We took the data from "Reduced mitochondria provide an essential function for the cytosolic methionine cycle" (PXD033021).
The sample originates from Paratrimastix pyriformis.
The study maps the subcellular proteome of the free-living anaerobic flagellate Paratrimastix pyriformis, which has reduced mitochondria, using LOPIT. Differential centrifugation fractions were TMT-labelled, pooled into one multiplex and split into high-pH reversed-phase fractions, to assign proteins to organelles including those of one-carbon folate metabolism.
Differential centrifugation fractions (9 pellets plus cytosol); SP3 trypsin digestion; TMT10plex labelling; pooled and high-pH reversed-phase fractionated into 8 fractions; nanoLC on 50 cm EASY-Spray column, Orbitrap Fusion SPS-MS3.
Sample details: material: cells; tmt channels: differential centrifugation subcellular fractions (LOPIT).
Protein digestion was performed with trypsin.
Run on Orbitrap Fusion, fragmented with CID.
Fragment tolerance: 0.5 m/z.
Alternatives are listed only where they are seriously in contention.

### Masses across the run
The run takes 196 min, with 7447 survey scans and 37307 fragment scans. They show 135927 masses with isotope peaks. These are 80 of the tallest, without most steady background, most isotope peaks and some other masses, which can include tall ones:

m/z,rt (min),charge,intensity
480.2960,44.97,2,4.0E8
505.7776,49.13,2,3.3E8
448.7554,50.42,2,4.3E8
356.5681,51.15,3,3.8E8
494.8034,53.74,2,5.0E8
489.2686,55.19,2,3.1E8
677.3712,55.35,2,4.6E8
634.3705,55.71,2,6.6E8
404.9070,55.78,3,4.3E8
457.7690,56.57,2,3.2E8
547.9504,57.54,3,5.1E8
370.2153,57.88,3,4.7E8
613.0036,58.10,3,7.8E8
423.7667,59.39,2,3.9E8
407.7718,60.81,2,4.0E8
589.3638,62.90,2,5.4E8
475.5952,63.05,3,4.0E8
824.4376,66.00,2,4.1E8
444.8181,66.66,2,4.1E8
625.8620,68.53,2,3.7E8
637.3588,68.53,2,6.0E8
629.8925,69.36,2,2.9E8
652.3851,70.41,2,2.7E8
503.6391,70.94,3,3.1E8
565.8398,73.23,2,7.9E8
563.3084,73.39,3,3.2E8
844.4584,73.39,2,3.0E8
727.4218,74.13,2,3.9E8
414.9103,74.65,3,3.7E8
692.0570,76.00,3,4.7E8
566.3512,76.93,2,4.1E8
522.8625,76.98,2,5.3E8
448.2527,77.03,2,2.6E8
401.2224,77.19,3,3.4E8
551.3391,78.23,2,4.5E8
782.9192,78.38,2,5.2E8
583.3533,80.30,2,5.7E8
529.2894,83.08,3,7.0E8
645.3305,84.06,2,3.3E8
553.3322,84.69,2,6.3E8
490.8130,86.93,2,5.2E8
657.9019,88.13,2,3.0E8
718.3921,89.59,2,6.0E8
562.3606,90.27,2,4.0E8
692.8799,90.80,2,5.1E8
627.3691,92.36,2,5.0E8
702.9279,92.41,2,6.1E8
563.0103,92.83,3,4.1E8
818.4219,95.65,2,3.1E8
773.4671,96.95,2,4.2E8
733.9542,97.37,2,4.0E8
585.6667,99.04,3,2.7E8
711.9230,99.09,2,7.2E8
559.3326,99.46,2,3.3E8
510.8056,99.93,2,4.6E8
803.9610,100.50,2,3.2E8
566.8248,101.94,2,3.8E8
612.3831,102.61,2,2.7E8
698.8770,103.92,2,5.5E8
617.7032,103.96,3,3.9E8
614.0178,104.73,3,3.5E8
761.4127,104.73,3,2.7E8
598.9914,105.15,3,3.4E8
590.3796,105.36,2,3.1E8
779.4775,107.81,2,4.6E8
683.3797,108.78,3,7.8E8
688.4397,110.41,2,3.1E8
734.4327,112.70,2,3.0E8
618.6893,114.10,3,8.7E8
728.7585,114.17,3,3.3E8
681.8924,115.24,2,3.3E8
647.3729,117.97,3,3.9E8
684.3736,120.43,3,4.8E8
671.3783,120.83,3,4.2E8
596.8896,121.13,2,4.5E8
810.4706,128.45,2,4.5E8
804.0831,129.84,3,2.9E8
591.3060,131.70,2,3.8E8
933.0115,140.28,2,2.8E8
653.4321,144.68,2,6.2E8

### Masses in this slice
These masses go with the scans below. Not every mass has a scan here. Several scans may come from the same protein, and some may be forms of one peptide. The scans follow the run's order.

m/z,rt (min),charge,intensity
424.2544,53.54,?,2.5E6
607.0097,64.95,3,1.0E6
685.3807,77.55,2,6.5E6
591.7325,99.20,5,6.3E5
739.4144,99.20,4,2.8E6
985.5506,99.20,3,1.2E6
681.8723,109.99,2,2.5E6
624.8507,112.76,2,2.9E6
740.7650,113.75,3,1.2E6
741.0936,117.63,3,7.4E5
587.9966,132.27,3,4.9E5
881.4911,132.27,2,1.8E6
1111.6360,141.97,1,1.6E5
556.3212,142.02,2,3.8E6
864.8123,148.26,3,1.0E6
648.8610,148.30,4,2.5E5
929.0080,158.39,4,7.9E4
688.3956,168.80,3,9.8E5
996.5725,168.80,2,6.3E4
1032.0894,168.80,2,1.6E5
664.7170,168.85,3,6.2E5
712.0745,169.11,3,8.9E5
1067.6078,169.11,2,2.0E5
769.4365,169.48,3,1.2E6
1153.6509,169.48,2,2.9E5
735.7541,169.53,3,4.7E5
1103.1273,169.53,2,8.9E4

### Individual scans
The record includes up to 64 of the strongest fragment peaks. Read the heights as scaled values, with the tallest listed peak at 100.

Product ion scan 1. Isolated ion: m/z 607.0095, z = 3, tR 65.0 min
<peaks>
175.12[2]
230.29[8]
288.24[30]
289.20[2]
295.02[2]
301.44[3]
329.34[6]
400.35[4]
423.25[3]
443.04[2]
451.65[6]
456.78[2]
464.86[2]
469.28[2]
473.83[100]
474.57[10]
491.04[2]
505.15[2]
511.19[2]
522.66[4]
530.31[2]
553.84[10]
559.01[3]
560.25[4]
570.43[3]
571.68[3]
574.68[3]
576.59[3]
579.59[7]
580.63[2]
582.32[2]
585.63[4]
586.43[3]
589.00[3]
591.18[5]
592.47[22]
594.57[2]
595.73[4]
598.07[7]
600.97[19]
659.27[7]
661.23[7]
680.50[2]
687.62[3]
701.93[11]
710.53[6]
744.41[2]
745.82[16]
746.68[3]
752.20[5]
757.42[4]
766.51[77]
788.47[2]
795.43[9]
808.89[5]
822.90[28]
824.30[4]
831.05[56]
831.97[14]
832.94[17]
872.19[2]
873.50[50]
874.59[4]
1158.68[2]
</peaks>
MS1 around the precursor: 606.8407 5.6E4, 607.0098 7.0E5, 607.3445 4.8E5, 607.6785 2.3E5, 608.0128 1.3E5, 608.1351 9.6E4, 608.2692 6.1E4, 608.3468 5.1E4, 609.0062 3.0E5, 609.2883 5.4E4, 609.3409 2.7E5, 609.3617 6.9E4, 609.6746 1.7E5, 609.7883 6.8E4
Proposed peptide: (+229.16)-VAC(+57.02)TPDTAK(+229.16)ELR - almost certain, 99%
Protein: NAD(P) transhydrogenase, mitochondrial (PAPYR_8461, B0F474)
Annotated peaks: 175.12 -> y1; 288.24 -> y2; 473.83 -> y6++; 1158.68 -> y8; 710.53 -> y10++; 745.82 -> y11++; 329.34 -> b1; 400.35 -> b2; 560.25 -> b3; 873.50 -> b6; 766.51 -> b10++; 822.90 -> b11++; 600.97 -> prec-H2O+++; 874.59 -> b6 isotope

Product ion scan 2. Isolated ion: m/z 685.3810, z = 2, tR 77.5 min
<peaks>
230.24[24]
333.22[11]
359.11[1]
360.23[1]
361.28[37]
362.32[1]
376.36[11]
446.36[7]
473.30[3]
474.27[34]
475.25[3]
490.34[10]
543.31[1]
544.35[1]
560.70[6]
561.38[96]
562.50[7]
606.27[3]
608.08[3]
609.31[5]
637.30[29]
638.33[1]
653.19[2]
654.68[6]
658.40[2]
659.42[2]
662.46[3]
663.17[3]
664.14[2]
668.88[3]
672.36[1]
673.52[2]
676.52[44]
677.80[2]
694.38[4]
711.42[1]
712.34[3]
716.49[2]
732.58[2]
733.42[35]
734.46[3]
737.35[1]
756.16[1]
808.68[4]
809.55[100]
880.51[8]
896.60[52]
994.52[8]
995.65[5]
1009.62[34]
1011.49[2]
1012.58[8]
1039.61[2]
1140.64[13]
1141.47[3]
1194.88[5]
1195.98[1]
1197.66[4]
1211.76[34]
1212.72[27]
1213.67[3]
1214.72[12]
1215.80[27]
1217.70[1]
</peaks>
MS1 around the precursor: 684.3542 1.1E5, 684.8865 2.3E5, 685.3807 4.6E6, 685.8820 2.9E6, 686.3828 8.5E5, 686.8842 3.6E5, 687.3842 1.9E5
Proposed peptide: (+229.16)-MLYGDANK(+229.16) - almost certain, 99%
Protein: NAD(P) transhydrogenase, mitochondrial (PAPYR_8461, B0F474)
Annotated peaks: 376.36 -> y1; 490.34 -> y2; 561.38 -> y3; 733.42 -> y5; 896.60 -> y6; 1009.62 -> y7; 361.28 -> b1; 474.27 -> b2; 637.30 -> b3; 694.38 -> b4; 809.55 -> b5; 880.51 -> b6; 994.52 -> b7; 473.30 -> y2-NH3; 658.40 -> y4-H2O; 333.22 -> a1; 446.36 -> a2; 609.31 -> a3; 362.32 -> b1 isotope; 475.25 -> b2 isotope; 562.50 -> y3 isotope; 638.33 -> b3 isotope; 734.46 -> y5 isotope; 995.65 -> b7 isotope

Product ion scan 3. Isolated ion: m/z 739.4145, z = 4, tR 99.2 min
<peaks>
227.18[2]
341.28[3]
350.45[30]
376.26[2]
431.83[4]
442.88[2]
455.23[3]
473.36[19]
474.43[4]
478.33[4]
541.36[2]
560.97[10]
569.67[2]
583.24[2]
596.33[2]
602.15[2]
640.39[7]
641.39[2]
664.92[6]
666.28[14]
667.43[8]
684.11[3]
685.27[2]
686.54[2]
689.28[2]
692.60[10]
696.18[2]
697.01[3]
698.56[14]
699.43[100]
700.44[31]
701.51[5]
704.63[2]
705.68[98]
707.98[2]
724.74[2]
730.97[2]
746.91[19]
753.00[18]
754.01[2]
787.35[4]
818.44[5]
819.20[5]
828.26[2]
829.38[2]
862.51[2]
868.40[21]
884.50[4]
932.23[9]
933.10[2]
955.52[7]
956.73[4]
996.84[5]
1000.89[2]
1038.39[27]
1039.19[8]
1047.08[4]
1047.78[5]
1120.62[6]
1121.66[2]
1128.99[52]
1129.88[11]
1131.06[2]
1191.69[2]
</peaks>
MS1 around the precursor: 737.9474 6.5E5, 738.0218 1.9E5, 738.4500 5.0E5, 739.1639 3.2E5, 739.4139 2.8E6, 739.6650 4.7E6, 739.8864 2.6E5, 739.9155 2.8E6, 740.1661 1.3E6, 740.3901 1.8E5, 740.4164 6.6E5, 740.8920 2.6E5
Proposed peptide: (+229.16)-TPLVQ(+0.98)DAPK(+229.16)PEVQETYPEPK(+229.16) - highly likely, 95%
Protein: NAD(P) transhydrogenase, mitochondrial (PAPYR_8461, B0F474)
Annotated peaks: 376.26 -> y1; 473.36 -> y2; 699.43 -> y4; 350.45 -> y4++; 431.83 -> y5++; 1000.89 -> y13++; 541.36 -> b3; 640.39 -> b4; 884.50 -> b6; 955.52 -> b7; 705.68 -> b9++; 818.44 -> b11++; 868.40 -> b12++; 932.23 -> b13++; 996.84 -> b14++; 1047.08 -> b15++; 1128.99 -> b16++; 455.23 -> y2-H2O; 474.43 -> y2 isotope; 641.39 -> b4 isotope; 700.44 -> y4 isotope

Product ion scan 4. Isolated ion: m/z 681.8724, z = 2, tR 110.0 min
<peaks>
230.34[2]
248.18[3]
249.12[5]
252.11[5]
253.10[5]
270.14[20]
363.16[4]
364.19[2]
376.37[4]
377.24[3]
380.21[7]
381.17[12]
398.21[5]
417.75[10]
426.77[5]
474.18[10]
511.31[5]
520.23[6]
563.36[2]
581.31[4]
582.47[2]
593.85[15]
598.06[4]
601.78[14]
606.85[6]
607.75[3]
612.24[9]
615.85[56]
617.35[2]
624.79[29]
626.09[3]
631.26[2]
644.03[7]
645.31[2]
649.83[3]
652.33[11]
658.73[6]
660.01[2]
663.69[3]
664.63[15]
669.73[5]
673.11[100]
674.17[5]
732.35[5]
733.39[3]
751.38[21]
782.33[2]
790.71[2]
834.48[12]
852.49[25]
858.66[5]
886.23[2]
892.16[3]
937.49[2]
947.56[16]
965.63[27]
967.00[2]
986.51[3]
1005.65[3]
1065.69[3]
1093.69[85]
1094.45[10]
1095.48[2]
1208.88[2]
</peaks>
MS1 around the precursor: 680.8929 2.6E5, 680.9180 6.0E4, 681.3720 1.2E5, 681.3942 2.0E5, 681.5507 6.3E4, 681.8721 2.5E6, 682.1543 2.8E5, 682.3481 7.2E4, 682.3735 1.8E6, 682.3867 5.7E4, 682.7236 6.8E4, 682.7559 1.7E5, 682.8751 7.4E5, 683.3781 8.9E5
Proposed peptide: (+229.16)-FGFAVTIQHN - almost certain, 99%
Protein: NAD(P) transhydrogenase, mitochondrial (PAPYR_8461, B0F474)
Annotated peaks: 270.14 -> y2; 398.21 -> y3; 511.31 -> y4; 612.24 -> y5; 782.33 -> y7; 986.51 -> y9; 581.31 -> b3; 652.33 -> b4; 751.38 -> b5; 852.49 -> b6; 965.63 -> b7; 1093.69 -> b8; 615.85 -> b9++; 252.11 -> y2-H2O; 253.10 -> y2-NH3; 380.21 -> y3-H2O; 381.17 -> y3-NH3; 563.36 -> b3-H2O; 834.48 -> b6-H2O; 947.56 -> b7-H2O; 673.11 -> prec-H2O++

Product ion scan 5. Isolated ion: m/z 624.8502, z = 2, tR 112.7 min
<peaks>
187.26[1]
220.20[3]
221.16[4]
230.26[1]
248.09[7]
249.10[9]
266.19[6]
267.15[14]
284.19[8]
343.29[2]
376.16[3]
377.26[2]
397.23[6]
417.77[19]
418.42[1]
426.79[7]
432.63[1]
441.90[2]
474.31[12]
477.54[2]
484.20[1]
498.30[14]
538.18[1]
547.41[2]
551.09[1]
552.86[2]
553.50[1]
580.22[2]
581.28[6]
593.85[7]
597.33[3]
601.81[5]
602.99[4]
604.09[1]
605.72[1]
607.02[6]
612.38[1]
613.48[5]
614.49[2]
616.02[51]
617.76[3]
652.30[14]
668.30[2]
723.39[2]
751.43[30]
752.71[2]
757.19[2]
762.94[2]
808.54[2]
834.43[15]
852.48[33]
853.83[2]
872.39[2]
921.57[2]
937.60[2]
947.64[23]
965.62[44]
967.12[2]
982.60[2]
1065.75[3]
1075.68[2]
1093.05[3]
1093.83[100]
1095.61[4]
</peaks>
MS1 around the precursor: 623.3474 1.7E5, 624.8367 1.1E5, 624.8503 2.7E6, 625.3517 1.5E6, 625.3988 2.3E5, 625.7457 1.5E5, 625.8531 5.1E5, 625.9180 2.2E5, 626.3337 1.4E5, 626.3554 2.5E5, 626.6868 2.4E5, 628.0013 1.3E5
Relative to scan 4, this peptide measures about 114.04 Da lighter. Recurring here: scan 4's b3, b4, b5, b6, b7 and b8. Moved by the same mass: scan 4's y3 to 284.19 (y2 here), y4 to 397.23 (y3 here), y5 to 498.30 (y4 here).
Proposed peptide: (+229.16)-FGFAVTIQH - almost certain, 99%
Protein: NAD(P) transhydrogenase, mitochondrial (PAPYR_8461, B0F474)
Annotated peaks: 284.19 -> y2; 397.23 -> y3; 498.30 -> y4; 597.33 -> y5; 377.26 -> b1; 581.28 -> b3; 652.30 -> b4; 751.43 -> b5; 852.48 -> b6; 965.62 -> b7; 1093.83 -> b8; 266.19 -> y2-H2O; 267.15 -> y2-NH3; 834.43 -> b6-H2O; 947.64 -> b7-H2O; 937.60 -> a7; 616.02 -> prec-H2O++

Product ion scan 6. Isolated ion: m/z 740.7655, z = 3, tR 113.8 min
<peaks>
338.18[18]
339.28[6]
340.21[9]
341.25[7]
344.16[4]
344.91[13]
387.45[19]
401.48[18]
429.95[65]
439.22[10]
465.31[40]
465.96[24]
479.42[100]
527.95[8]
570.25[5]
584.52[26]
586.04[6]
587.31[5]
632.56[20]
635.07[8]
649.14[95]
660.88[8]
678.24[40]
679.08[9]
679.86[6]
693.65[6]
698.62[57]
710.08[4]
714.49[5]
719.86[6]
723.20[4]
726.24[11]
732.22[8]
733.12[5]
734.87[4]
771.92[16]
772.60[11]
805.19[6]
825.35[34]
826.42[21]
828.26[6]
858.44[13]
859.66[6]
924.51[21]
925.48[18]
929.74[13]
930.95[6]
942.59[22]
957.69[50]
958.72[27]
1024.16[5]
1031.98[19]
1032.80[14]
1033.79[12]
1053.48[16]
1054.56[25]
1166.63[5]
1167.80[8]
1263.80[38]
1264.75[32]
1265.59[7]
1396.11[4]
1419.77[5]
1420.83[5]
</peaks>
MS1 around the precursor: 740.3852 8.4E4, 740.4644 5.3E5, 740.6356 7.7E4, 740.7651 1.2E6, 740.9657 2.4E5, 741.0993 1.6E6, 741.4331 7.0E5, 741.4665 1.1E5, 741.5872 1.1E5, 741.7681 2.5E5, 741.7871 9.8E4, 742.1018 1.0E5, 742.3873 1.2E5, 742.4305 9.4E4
Proposed peptide: (+229.16)-K(+229.16)TIGVPLEVFPNEYR - almost certain, 99%
Protein: NAD(P) transhydrogenase, mitochondrial (PAPYR_8461, B0F474)
Annotated peaks: 338.18 -> y2; 678.24 -> y5; 825.35 -> y6; 924.51 -> y7; 1053.48 -> y8; 1166.63 -> y9; 1263.80 -> y10; 632.56 -> y10++; 1419.77 -> y12; 587.31 -> b1; 344.91 -> b2++; 401.48 -> b3++; 858.44 -> b4; 429.95 -> b4++; 957.69 -> b5; 479.42 -> b5++; 1054.56 -> b6; 1167.80 -> b7; 584.52 -> b7++; 649.14 -> b8++; 1396.11 -> b9; 698.62 -> b9++; 771.92 -> b10++; 929.74 -> a5; 734.87 -> prec-H2O+++; 679.08 -> y5 isotope; 826.42 -> y6 isotope; 958.72 -> b5 isotope; 1264.75 -> y10 isotope; 1420.83 -> y12 isotope

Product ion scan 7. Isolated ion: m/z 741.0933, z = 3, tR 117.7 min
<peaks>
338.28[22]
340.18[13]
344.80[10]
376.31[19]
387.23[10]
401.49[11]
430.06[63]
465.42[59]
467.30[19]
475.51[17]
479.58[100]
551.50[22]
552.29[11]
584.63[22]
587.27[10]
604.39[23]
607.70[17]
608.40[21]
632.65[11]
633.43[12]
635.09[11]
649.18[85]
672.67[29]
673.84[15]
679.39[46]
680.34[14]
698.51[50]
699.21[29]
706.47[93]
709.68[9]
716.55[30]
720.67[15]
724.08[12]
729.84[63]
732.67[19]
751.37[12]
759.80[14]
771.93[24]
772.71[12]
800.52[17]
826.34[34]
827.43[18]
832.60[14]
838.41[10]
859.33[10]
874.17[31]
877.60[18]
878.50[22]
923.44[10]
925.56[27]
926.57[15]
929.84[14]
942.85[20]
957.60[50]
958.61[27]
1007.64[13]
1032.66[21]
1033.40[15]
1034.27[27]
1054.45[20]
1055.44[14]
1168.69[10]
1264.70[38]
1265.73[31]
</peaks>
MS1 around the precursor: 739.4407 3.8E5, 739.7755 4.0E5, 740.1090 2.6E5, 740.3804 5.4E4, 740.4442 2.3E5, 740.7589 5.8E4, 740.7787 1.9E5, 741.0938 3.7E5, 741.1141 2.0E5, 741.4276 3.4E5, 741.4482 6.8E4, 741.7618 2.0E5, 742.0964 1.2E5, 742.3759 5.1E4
Relative to scan 6, the neutral mass is about 0.98 Da heavier. Recurring here: that scan's b2++, b3++, b4++, b5, b5++, b8++, b9++ and y2.
Proposed peptide: (+229.16)-K(+229.16)TIGVPLEVFPN(+0.98)EYR - highly likely, 95%
Protein: NAD(P) transhydrogenase, mitochondrial (PAPYR_8461, B0F474)
Annotated peaks: 338.28 -> y2; 467.30 -> y3; 679.39 -> y5; 826.34 -> y6; 925.56 -> y7; 1054.45 -> y8; 1264.70 -> y10; 344.80 -> b2++; 401.49 -> b3++; 430.06 -> b4++; 957.60 -> b5; 479.58 -> b5++; 649.18 -> b8++; 698.51 -> b9++; 942.85 -> b13++; 584.63 -> b7++ or y9++; 680.34 -> y5 isotope; 827.43 -> y6 isotope; 926.57 -> y7 isotope; 958.61 -> b5 isotope; 1055.44 -> y8 isotope; 1265.73 -> y10 isotope

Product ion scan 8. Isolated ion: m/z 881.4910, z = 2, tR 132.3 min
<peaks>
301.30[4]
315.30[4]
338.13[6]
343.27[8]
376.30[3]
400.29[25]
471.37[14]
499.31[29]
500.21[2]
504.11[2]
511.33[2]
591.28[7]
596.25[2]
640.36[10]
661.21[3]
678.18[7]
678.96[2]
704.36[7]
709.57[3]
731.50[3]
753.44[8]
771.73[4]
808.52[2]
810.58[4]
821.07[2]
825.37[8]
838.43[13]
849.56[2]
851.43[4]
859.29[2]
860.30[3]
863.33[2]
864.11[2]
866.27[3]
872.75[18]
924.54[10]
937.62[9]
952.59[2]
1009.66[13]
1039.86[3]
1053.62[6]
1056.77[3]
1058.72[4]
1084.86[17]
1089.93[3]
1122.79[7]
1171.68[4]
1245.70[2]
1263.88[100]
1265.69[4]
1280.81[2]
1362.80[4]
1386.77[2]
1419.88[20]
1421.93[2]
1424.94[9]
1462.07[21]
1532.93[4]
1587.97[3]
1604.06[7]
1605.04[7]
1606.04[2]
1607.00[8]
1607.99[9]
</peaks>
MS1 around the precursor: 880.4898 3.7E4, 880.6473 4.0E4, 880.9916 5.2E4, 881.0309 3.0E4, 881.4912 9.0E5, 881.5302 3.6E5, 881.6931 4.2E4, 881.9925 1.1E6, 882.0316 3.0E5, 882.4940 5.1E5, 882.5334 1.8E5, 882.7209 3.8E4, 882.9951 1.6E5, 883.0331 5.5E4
Against scan 6, this peptide measures about 458.31 Da lighter. Recurring here: scan 6's y2, y5, y6, y7, y8, y10 and y12. Shifted by that mass: that scan's b4 to 400.29 (b2 here), b5 to 499.31 (b3 here), b7 to 709.57 (b5 here), b9 to 937.62 (b7 here).
Proposed peptide: (+229.16)-IGVPLEVFPNEYR - almost certain, 99%
Protein: NAD(P) transhydrogenase, mitochondrial (PAPYR_8461, B0F474)
Annotated peaks: 338.13 -> y2; 678.18 -> y5; 825.37 -> y6; 924.54 -> y7; 1053.62 -> y8; 1263.88 -> y10; 1362.80 -> y11; 1419.88 -> y12; 343.27 -> b1; 400.29 -> b2; 499.31 -> b3; 709.57 -> b5; 838.43 -> b6; 937.62 -> b7; 1084.86 -> b8; 1424.94 -> b11; 1587.97 -> b12; 808.52 -> y6-NH3; 1245.70 -> y10-H2O; 315.30 -> a1; 471.37 -> a3; 810.58 -> a6; 1056.77 -> a8; 872.75 -> prec-H2O++; 500.21 -> b3 isotope

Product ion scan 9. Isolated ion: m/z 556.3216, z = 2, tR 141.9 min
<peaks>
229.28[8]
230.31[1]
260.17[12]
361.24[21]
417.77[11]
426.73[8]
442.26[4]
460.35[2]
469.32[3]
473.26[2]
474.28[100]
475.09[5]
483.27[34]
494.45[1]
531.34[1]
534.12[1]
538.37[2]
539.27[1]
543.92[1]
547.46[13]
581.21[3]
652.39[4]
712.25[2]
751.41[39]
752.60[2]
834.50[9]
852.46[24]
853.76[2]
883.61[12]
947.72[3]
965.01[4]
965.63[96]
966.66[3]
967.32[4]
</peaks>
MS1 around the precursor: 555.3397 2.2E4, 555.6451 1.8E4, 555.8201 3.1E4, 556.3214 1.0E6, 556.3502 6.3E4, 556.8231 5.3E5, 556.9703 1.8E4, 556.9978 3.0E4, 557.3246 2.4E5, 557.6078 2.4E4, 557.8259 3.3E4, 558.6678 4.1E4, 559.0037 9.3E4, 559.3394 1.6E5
Against scan 5, this peptide measures about 137.06 Da lighter. Shared peaks include that scan's b3, b4, b5, b6 and b7. Shifted by that mass: that scan's y3 to 260.17 (y2 here), y4 to 361.24 (y3 here).
Proposed peptide: (+229.16)-FGFAVTIQ - almost certain, 99%
Protein: NAD(P) transhydrogenase, mitochondrial (PAPYR_8461, B0F474)
Annotated peaks: 260.17 -> y2; 361.24 -> y3; 581.21 -> b3; 652.39 -> b4; 751.41 -> b5; 852.46 -> b6; 965.63 -> b7; 442.26 -> y4-H2O; 834.50 -> b6-H2O; 547.46 -> prec-H2O++; 752.60 -> b5 isotope; 966.66 -> b7 isotope

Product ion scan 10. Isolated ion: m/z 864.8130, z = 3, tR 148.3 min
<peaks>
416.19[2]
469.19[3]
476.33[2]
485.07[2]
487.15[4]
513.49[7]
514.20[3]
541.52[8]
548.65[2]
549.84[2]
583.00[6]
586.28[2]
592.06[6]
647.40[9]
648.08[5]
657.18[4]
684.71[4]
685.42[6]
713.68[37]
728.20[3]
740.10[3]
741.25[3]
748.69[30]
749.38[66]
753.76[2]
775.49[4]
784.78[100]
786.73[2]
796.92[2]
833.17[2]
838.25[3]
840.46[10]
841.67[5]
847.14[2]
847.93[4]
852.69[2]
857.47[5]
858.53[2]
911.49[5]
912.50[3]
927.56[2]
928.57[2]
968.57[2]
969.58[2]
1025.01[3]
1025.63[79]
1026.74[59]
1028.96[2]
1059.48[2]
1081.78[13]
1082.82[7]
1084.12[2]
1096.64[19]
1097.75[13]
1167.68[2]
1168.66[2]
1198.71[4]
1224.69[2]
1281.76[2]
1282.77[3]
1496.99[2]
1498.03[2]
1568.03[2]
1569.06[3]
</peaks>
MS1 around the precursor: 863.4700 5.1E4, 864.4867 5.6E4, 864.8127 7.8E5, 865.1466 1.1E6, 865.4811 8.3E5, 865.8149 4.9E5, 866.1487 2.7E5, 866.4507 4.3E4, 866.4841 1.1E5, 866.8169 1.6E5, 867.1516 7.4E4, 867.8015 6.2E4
Proposed peptide: (+229.16)-VALDIVAGLTQ(+0.98)GGAAPAPAAAAATER - highly likely, 90%
Protein: NAD(P) transhydrogenase, mitochondrial (PAPYR_8461, B0F474)
Annotated peaks: 476.33 -> y4; 857.47 -> y9; 1025.63 -> y11; 1096.64 -> y12; 1167.68 -> y13; 1224.69 -> y14; 1281.76 -> y15; 968.57 -> b8; 1081.78 -> b9; 713.68 -> b13++; 1496.99 -> b14; 749.38 -> b14++; 1568.03 -> b15; 784.78 -> b15++; 647.40 -> b11-H2O++; 740.10 -> b14-H2O++; 775.49 -> b15-H2O++; 840.46 -> y9-NH3 or b6; 858.53 -> y9 isotope; 969.58 -> b8 isotope; 1026.74 -> y11 isotope; 1082.82 -> b9 isotope; 1097.75 -> y12 isotope; 1498.03 -> b14 isotope

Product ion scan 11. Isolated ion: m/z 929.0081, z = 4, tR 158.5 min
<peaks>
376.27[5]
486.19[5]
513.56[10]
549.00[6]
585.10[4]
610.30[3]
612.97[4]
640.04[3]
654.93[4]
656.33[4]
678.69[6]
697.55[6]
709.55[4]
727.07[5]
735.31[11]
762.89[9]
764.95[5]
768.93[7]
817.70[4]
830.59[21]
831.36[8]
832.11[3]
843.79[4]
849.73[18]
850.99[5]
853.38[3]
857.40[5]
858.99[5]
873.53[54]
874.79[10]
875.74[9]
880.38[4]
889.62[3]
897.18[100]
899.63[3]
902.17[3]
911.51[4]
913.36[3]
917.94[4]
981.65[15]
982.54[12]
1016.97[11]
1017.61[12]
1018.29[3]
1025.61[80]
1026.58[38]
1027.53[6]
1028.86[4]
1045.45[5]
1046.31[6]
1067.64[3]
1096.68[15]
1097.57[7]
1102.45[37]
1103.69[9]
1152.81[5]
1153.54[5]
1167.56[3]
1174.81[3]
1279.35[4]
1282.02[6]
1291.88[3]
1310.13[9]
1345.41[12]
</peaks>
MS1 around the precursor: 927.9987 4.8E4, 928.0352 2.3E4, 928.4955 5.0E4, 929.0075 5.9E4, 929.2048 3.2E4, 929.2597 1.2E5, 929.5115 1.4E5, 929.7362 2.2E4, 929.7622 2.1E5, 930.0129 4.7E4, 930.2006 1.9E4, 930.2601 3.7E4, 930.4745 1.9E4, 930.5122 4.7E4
Against scan 10, the neutral mass is about 1120.59 Da heavier. Shared peaks include that scan's y9, y11 and y13.
Proposed peptide: (+229.16)-MLYGDANK(+229.16)VALDIVAGLTQGGAAPAPAAAAATER - highly likely, 90%
Protein: NAD(P) transhydrogenase, mitochondrial (PAPYR_8461, B0F474)
Annotated peaks: 857.40 -> y9; 1025.61 -> y11; 513.56 -> y11++; 1167.56 -> y13; 880.38 -> b6; 981.65 -> b14++; 1016.97 -> b15++; 1102.45 -> b17++; 1152.81 -> b18++; 911.51 -> y10-NH3; 1096.68 -> y12 or y24++; 1026.58 -> y11 isotope

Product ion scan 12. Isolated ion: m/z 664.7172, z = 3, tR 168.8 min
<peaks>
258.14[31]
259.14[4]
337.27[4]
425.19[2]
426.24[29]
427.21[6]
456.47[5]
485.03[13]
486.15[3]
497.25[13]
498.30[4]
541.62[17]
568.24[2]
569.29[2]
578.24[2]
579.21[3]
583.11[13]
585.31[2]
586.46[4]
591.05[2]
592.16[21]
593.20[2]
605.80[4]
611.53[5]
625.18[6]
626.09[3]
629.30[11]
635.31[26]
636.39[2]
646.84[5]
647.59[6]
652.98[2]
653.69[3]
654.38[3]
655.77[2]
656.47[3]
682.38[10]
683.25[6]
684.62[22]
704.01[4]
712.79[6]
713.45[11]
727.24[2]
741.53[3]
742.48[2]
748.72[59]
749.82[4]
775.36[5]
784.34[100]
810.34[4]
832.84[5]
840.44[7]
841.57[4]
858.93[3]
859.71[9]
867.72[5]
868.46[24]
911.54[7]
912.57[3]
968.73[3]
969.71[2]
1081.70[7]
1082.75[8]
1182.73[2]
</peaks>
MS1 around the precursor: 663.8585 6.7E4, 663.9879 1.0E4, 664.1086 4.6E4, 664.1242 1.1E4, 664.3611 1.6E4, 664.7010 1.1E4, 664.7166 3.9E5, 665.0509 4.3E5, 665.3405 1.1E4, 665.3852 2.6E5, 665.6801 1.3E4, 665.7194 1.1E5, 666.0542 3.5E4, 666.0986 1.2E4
Against scan 10, the neutral mass is about 600.29 Da lighter. The peaks in common include that scan's b8, b9 and b15++.
Proposed peptide: (+229.16)-VALDIVAGLTQGGAAPAPAA - almost certain, 98%
Protein: NAD(P) transhydrogenase, mitochondrial (PAPYR_8461, B0F474)
Annotated peaks: 258.14 -> y3; 426.24 -> y5; 497.25 -> y6; 568.24 -> y7; 682.38 -> y9; 810.34 -> y10; 741.53 -> b5; 968.73 -> b8; 485.03 -> b8++; 1081.70 -> b9; 1182.73 -> b10; 592.16 -> b10++; 684.62 -> b12++; 748.72 -> b14++; 784.34 -> b15++; 868.46 -> b17++; 583.11 -> b10-H2O++; 704.01 -> b13-H2O++; 427.21 -> y5 isotope; 498.30 -> y6 isotope; 683.25 -> y9 isotope; 969.71 -> b8 isotope

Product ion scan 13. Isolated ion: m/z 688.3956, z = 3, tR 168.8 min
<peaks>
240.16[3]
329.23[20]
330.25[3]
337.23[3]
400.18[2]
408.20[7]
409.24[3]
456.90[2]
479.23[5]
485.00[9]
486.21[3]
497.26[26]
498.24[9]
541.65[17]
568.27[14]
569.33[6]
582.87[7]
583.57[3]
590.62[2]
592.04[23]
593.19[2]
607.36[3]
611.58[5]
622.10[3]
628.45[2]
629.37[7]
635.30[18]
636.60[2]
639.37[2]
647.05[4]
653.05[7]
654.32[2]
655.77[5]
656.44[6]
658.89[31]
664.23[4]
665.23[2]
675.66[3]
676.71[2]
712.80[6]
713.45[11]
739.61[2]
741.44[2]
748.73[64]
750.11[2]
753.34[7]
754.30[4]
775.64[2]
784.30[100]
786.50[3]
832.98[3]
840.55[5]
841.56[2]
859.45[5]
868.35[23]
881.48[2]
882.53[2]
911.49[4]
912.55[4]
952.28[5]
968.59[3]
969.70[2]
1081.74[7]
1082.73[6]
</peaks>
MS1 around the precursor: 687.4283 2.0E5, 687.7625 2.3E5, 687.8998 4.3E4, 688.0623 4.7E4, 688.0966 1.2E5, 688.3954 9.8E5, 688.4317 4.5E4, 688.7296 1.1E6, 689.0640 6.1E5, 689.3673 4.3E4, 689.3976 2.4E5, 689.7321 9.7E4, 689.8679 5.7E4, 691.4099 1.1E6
Compared with scan 12, the neutral mass is about 71.04 Da heavier. The peaks in common include scan 12's b5, b8, b8++, b9, b10++, b14++, b15++ and b17++. Moved by the same mass: that scan's y5 to 497.26 (y6 here), y6 to 568.27 (y7 here), y7 to 639.37 (y8 here), y9 to 753.34 (y10 here), y10 to 881.48 (y11 here).
Proposed peptide: (+229.16)-VALDIVAGLTQGGAAPAPAAA - highly likely, 90%
Protein: NAD(P) transhydrogenase, mitochondrial (PAPYR_8461, B0F474)
Annotated peaks: 497.26 -> y6; 568.27 -> y7; 639.37 -> y8; 753.34 -> y10; 881.48 -> y11; 741.44 -> b5; 840.55 -> b6; 911.49 -> b7; 968.59 -> b8; 485.00 -> b8++; 1081.74 -> b9; 541.65 -> b9++; 592.04 -> b10++; 748.73 -> b14++; 784.30 -> b15++; 868.35 -> b17++; 479.23 -> y6-H2O; 582.87 -> b10-H2O++; 329.23 -> b1 or y4; 498.24 -> y6 isotope; 569.33 -> y7 isotope; 754.30 -> y10 isotope; 841.56 -> b6 isotope; 882.53 -> y11 isotope; 969.70 -> b8 isotope

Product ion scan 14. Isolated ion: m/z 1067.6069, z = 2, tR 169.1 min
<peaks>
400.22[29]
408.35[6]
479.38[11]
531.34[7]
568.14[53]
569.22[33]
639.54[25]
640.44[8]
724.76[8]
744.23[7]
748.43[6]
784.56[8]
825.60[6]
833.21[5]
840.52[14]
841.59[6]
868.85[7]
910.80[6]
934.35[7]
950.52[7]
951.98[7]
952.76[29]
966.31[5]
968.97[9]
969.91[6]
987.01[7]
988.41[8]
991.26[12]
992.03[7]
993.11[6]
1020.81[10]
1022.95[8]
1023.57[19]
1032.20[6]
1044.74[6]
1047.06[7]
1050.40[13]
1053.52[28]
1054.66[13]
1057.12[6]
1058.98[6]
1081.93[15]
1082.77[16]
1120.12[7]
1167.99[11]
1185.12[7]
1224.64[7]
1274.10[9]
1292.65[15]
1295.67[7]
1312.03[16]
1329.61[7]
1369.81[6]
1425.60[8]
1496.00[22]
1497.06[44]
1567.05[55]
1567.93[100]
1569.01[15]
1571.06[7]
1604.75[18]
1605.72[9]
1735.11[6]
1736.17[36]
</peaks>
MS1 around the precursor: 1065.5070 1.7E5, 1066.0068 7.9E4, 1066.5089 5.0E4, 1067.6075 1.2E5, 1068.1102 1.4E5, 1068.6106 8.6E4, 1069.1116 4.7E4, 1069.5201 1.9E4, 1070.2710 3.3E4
Compared with scan 13, this peptide measures about 71.03 Da heavier. Recurring here: scan 13's b6 and b9. Moved by the same mass: that scan's y6 to 568.14 (y7 here), y7 to 639.54 (y8 here), y11 to 952.76 (y12 here).
Proposed peptide: (+229.16)-VALDIVAGLTQGGAAPAPAAAA - highly likely, 85%; or other - less likely, 15%
Protein: NAD(P) transhydrogenase, mitochondrial (PAPYR_8461, B0F474)
Annotated peaks: 568.14 -> y7; 639.54 -> y8; 952.76 -> y12; 1053.52 -> y13; 840.52 -> b6; 1081.93 -> b9; 1496.00 -> b14; 1567.05 -> b15; 1604.75 -> y19-NH3; 950.52 -> b8-H2O; 1292.65 -> b11-H2O; 400.22 -> y5 or b2; 640.44 -> y8 isotope; 841.59 -> b6 isotope; 1054.66 -> y13 isotope; 1605.72 -> y19-NH3 isotope

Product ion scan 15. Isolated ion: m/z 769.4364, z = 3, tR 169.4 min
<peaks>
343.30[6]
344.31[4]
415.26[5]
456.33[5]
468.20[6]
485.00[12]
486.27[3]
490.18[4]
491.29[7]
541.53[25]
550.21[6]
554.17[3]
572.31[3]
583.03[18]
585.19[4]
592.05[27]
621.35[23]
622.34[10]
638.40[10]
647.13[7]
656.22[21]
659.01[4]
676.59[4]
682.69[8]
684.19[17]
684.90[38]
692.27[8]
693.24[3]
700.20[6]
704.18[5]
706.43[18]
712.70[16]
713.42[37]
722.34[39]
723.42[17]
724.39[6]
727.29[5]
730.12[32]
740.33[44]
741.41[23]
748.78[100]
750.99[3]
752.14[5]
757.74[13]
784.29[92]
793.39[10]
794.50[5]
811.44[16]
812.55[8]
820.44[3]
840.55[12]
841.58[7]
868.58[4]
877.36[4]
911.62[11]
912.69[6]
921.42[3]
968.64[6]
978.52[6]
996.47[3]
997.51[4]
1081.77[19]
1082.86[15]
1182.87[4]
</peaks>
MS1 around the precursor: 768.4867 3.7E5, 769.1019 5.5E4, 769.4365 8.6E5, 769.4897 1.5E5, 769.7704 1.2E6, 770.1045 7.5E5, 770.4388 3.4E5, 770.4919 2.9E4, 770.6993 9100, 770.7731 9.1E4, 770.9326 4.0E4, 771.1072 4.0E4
Compared with scan 14, this peptide measures about 172.09 Da heavier. Shared peaks include that scan's b6 and b9. Shifted by that mass: scan 14's y7 to 740.33 (y9 here), y8 to 811.44 (y10 here).
Proposed peptide: (+229.16)-VALDIVAGLTQGGAAPAPAAAAAT - highly likely, 90%
Protein: NAD(P) transhydrogenase, mitochondrial (PAPYR_8461, B0F474)
Annotated peaks: 572.31 -> y7; 740.33 -> y9; 811.44 -> y10; 996.47 -> y13; 840.55 -> b6; 911.62 -> b7; 968.64 -> b8; 485.00 -> b8++; 1081.77 -> b9; 541.53 -> b9++; 1182.87 -> b10; 592.05 -> b10++; 684.90 -> b12++; 748.78 -> b14++; 784.29 -> b15++; 793.39 -> y10-H2O; 794.50 -> y10-H2O isotope; 812.55 -> y10 isotope; 841.58 -> b6 isotope; 912.69 -> b7 isotope; 1082.86 -> b9 isotope

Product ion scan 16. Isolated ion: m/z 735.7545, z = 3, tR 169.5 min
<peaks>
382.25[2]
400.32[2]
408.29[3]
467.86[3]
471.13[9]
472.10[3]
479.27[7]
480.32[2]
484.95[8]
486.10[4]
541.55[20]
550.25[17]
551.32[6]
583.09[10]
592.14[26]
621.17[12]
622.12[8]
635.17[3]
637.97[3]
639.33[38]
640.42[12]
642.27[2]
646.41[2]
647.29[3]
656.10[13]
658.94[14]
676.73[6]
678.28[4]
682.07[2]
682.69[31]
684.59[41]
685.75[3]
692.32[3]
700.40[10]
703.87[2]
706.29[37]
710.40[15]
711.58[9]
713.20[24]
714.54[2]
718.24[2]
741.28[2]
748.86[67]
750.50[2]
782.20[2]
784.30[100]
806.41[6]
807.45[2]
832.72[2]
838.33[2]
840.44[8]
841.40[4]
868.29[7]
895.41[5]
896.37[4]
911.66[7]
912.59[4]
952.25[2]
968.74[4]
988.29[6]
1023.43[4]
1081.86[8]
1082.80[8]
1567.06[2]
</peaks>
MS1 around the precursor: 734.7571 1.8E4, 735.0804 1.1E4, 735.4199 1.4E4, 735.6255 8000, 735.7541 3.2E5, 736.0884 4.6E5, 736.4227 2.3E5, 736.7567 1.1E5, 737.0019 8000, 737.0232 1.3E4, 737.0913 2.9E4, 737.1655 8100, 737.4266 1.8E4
Compared with scan 14, the neutral mass is about 71.04 Da heavier. Shared peaks include scan 14's b6, b9 and b15. Moved by the same mass: that scan's y7 to 639.33 (y8 here), y8 to 710.40 (y9 here), y12 to 1023.43 (y13 here).
Proposed peptide: (+229.16)-VALDIVAGLTQGGAAPAPAAAAA - highly likely, 90%
Protein: NAD(P) transhydrogenase, mitochondrial (PAPYR_8461, B0F474)
Annotated peaks: 471.13 -> y6; 639.33 -> y8; 710.40 -> y9; 838.33 -> y11; 895.41 -> y12; 1023.43 -> y13; 400.32 -> b2; 741.28 -> b5; 840.44 -> b6; 911.66 -> b7; 968.74 -> b8; 484.95 -> b8++; 1081.86 -> b9; 541.55 -> b9++; 592.14 -> b10++; 656.10 -> b11++; 684.59 -> b12++; 713.20 -> b13++; 748.86 -> b14++; 1567.06 -> b15; 784.30 -> b15++; 952.25 -> b19++; 621.17 -> y8-H2O; 692.32 -> y9-H2O; 382.25 -> b2-H2O; 703.87 -> b13-H2O++; 472.10 -> y6 isotope; 640.42 -> y8 isotope; 711.58 -> y9 isotope; 841.40 -> b6 isotope; 912.59 -> b7 isotope

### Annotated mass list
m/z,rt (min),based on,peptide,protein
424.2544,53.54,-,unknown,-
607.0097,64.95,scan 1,(+229.16)-VAC(+57.02)TPDTAK(+229.16)ELR,"NAD(P) transhydrogenase, mitochondrial (B0F474)"
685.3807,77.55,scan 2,(+229.16)-MLYGDANK(+229.16),"NAD(P) transhydrogenase, mitochondrial (B0F474)"
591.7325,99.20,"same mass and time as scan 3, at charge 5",(+229.16)-TPLVQ(+0.98)DAPK(+229.16)PEVQETYPEPK(+229.16),"NAD(P) transhydrogenase, mitochondrial (B0F474)"
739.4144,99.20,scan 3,(+229.16)-TPLVQ(+0.98)DAPK(+229.16)PEVQETYPEPK(+229.16),"NAD(P) transhydrogenase, mitochondrial (B0F474)"
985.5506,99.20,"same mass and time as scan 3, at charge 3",(+229.16)-TPLVQ(+0.98)DAPK(+229.16)PEVQETYPEPK(+229.16),"NAD(P) transhydrogenase, mitochondrial (B0F474)"
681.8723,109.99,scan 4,(+229.16)-FGFAVTIQHN,"NAD(P) transhydrogenase, mitochondrial (B0F474)"
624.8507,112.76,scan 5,(+229.16)-FGFAVTIQH,"NAD(P) transhydrogenase, mitochondrial (B0F474)"
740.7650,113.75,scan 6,(+229.16)-K(+229.16)TIGVPLEVFPNEYR,"NAD(P) transhydrogenase, mitochondrial (B0F474)"
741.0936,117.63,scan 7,(+229.16)-K(+229.16)TIGVPLEVFPN(+0.98)EYR,"NAD(P) transhydrogenase, mitochondrial (B0F474)"
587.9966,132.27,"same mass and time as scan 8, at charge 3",(+229.16)-IGVPLEVFPNEYR,"NAD(P) transhydrogenase, mitochondrial (B0F474)"
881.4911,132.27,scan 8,(+229.16)-IGVPLEVFPNEYR,"NAD(P) transhydrogenase, mitochondrial (B0F474)"
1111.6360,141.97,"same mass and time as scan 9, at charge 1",(+229.16)-FGFAVTIQ,"NAD(P) transhydrogenase, mitochondrial (B0F474)"
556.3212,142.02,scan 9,(+229.16)-FGFAVTIQ,"NAD(P) transhydrogenase, mitochondrial (B0F474)"
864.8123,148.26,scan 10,(+229.16)-VALDIVAGLTQ(+0.98)GGAAPAPAAAAATER,"NAD(P) transhydrogenase, mitochondrial (B0F474)"
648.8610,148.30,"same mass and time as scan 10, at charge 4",(+229.16)-VALDIVAGLTQ(+0.98)GGAAPAPAAAAATER,"NAD(P) transhydrogenase, mitochondrial (B0F474)"
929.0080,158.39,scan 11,(+229.16)-MLYGDANK(+229.16)VALDIVAGLTQGGAAPAPAAAAATER,"NAD(P) transhydrogenase, mitochondrial (B0F474)"
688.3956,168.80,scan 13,(+229.16)-VALDIVAGLTQGGAAPAPAAA,"NAD(P) transhydrogenase, mitochondrial (B0F474)"
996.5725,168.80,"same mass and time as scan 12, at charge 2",(+229.16)-VALDIVAGLTQGGAAPAPAA,"NAD(P) transhydrogenase, mitochondrial (B0F474)"
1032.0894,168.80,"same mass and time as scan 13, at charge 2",(+229.16)-VALDIVAGLTQGGAAPAPAAA,"NAD(P) transhydrogenase, mitochondrial (B0F474)"
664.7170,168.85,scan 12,(+229.16)-VALDIVAGLTQGGAAPAPAA,"NAD(P) transhydrogenase, mitochondrial (B0F474)"
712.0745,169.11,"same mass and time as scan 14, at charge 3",(+229.16)-VALDIVAGLTQGGAAPAPAAAA,"NAD(P) transhydrogenase, mitochondrial (B0F474)"
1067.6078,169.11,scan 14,(+229.16)-VALDIVAGLTQGGAAPAPAAAA,"NAD(P) transhydrogenase, mitochondrial (B0F474)"
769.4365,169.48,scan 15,(+229.16)-VALDIVAGLTQGGAAPAPAAAAAT,"NAD(P) transhydrogenase, mitochondrial (B0F474)"
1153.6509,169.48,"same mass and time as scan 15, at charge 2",(+229.16)-VALDIVAGLTQGGAAPAPAAAAAT,"NAD(P) transhydrogenase, mitochondrial (B0F474)"
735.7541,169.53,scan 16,(+229.16)-VALDIVAGLTQGGAAPAPAAAAA,"NAD(P) transhydrogenase, mitochondrial (B0F474)"
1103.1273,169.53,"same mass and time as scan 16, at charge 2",(+229.16)-VALDIVAGLTQGGAAPAPAAAAA,"NAD(P) transhydrogenase, mitochondrial (B0F474)"

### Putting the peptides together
- Scans 1, 2, 3, 4, 5, 6, 7, 8, 9, 10, 11, 12, 13, 14, 15 and 16: 15 peptides of NAD(P) transhydrogenase, mitochondrial (PAPYR_8461, B0F474). These scans cover residues 481-561 and 563-572 of its 1151 residues.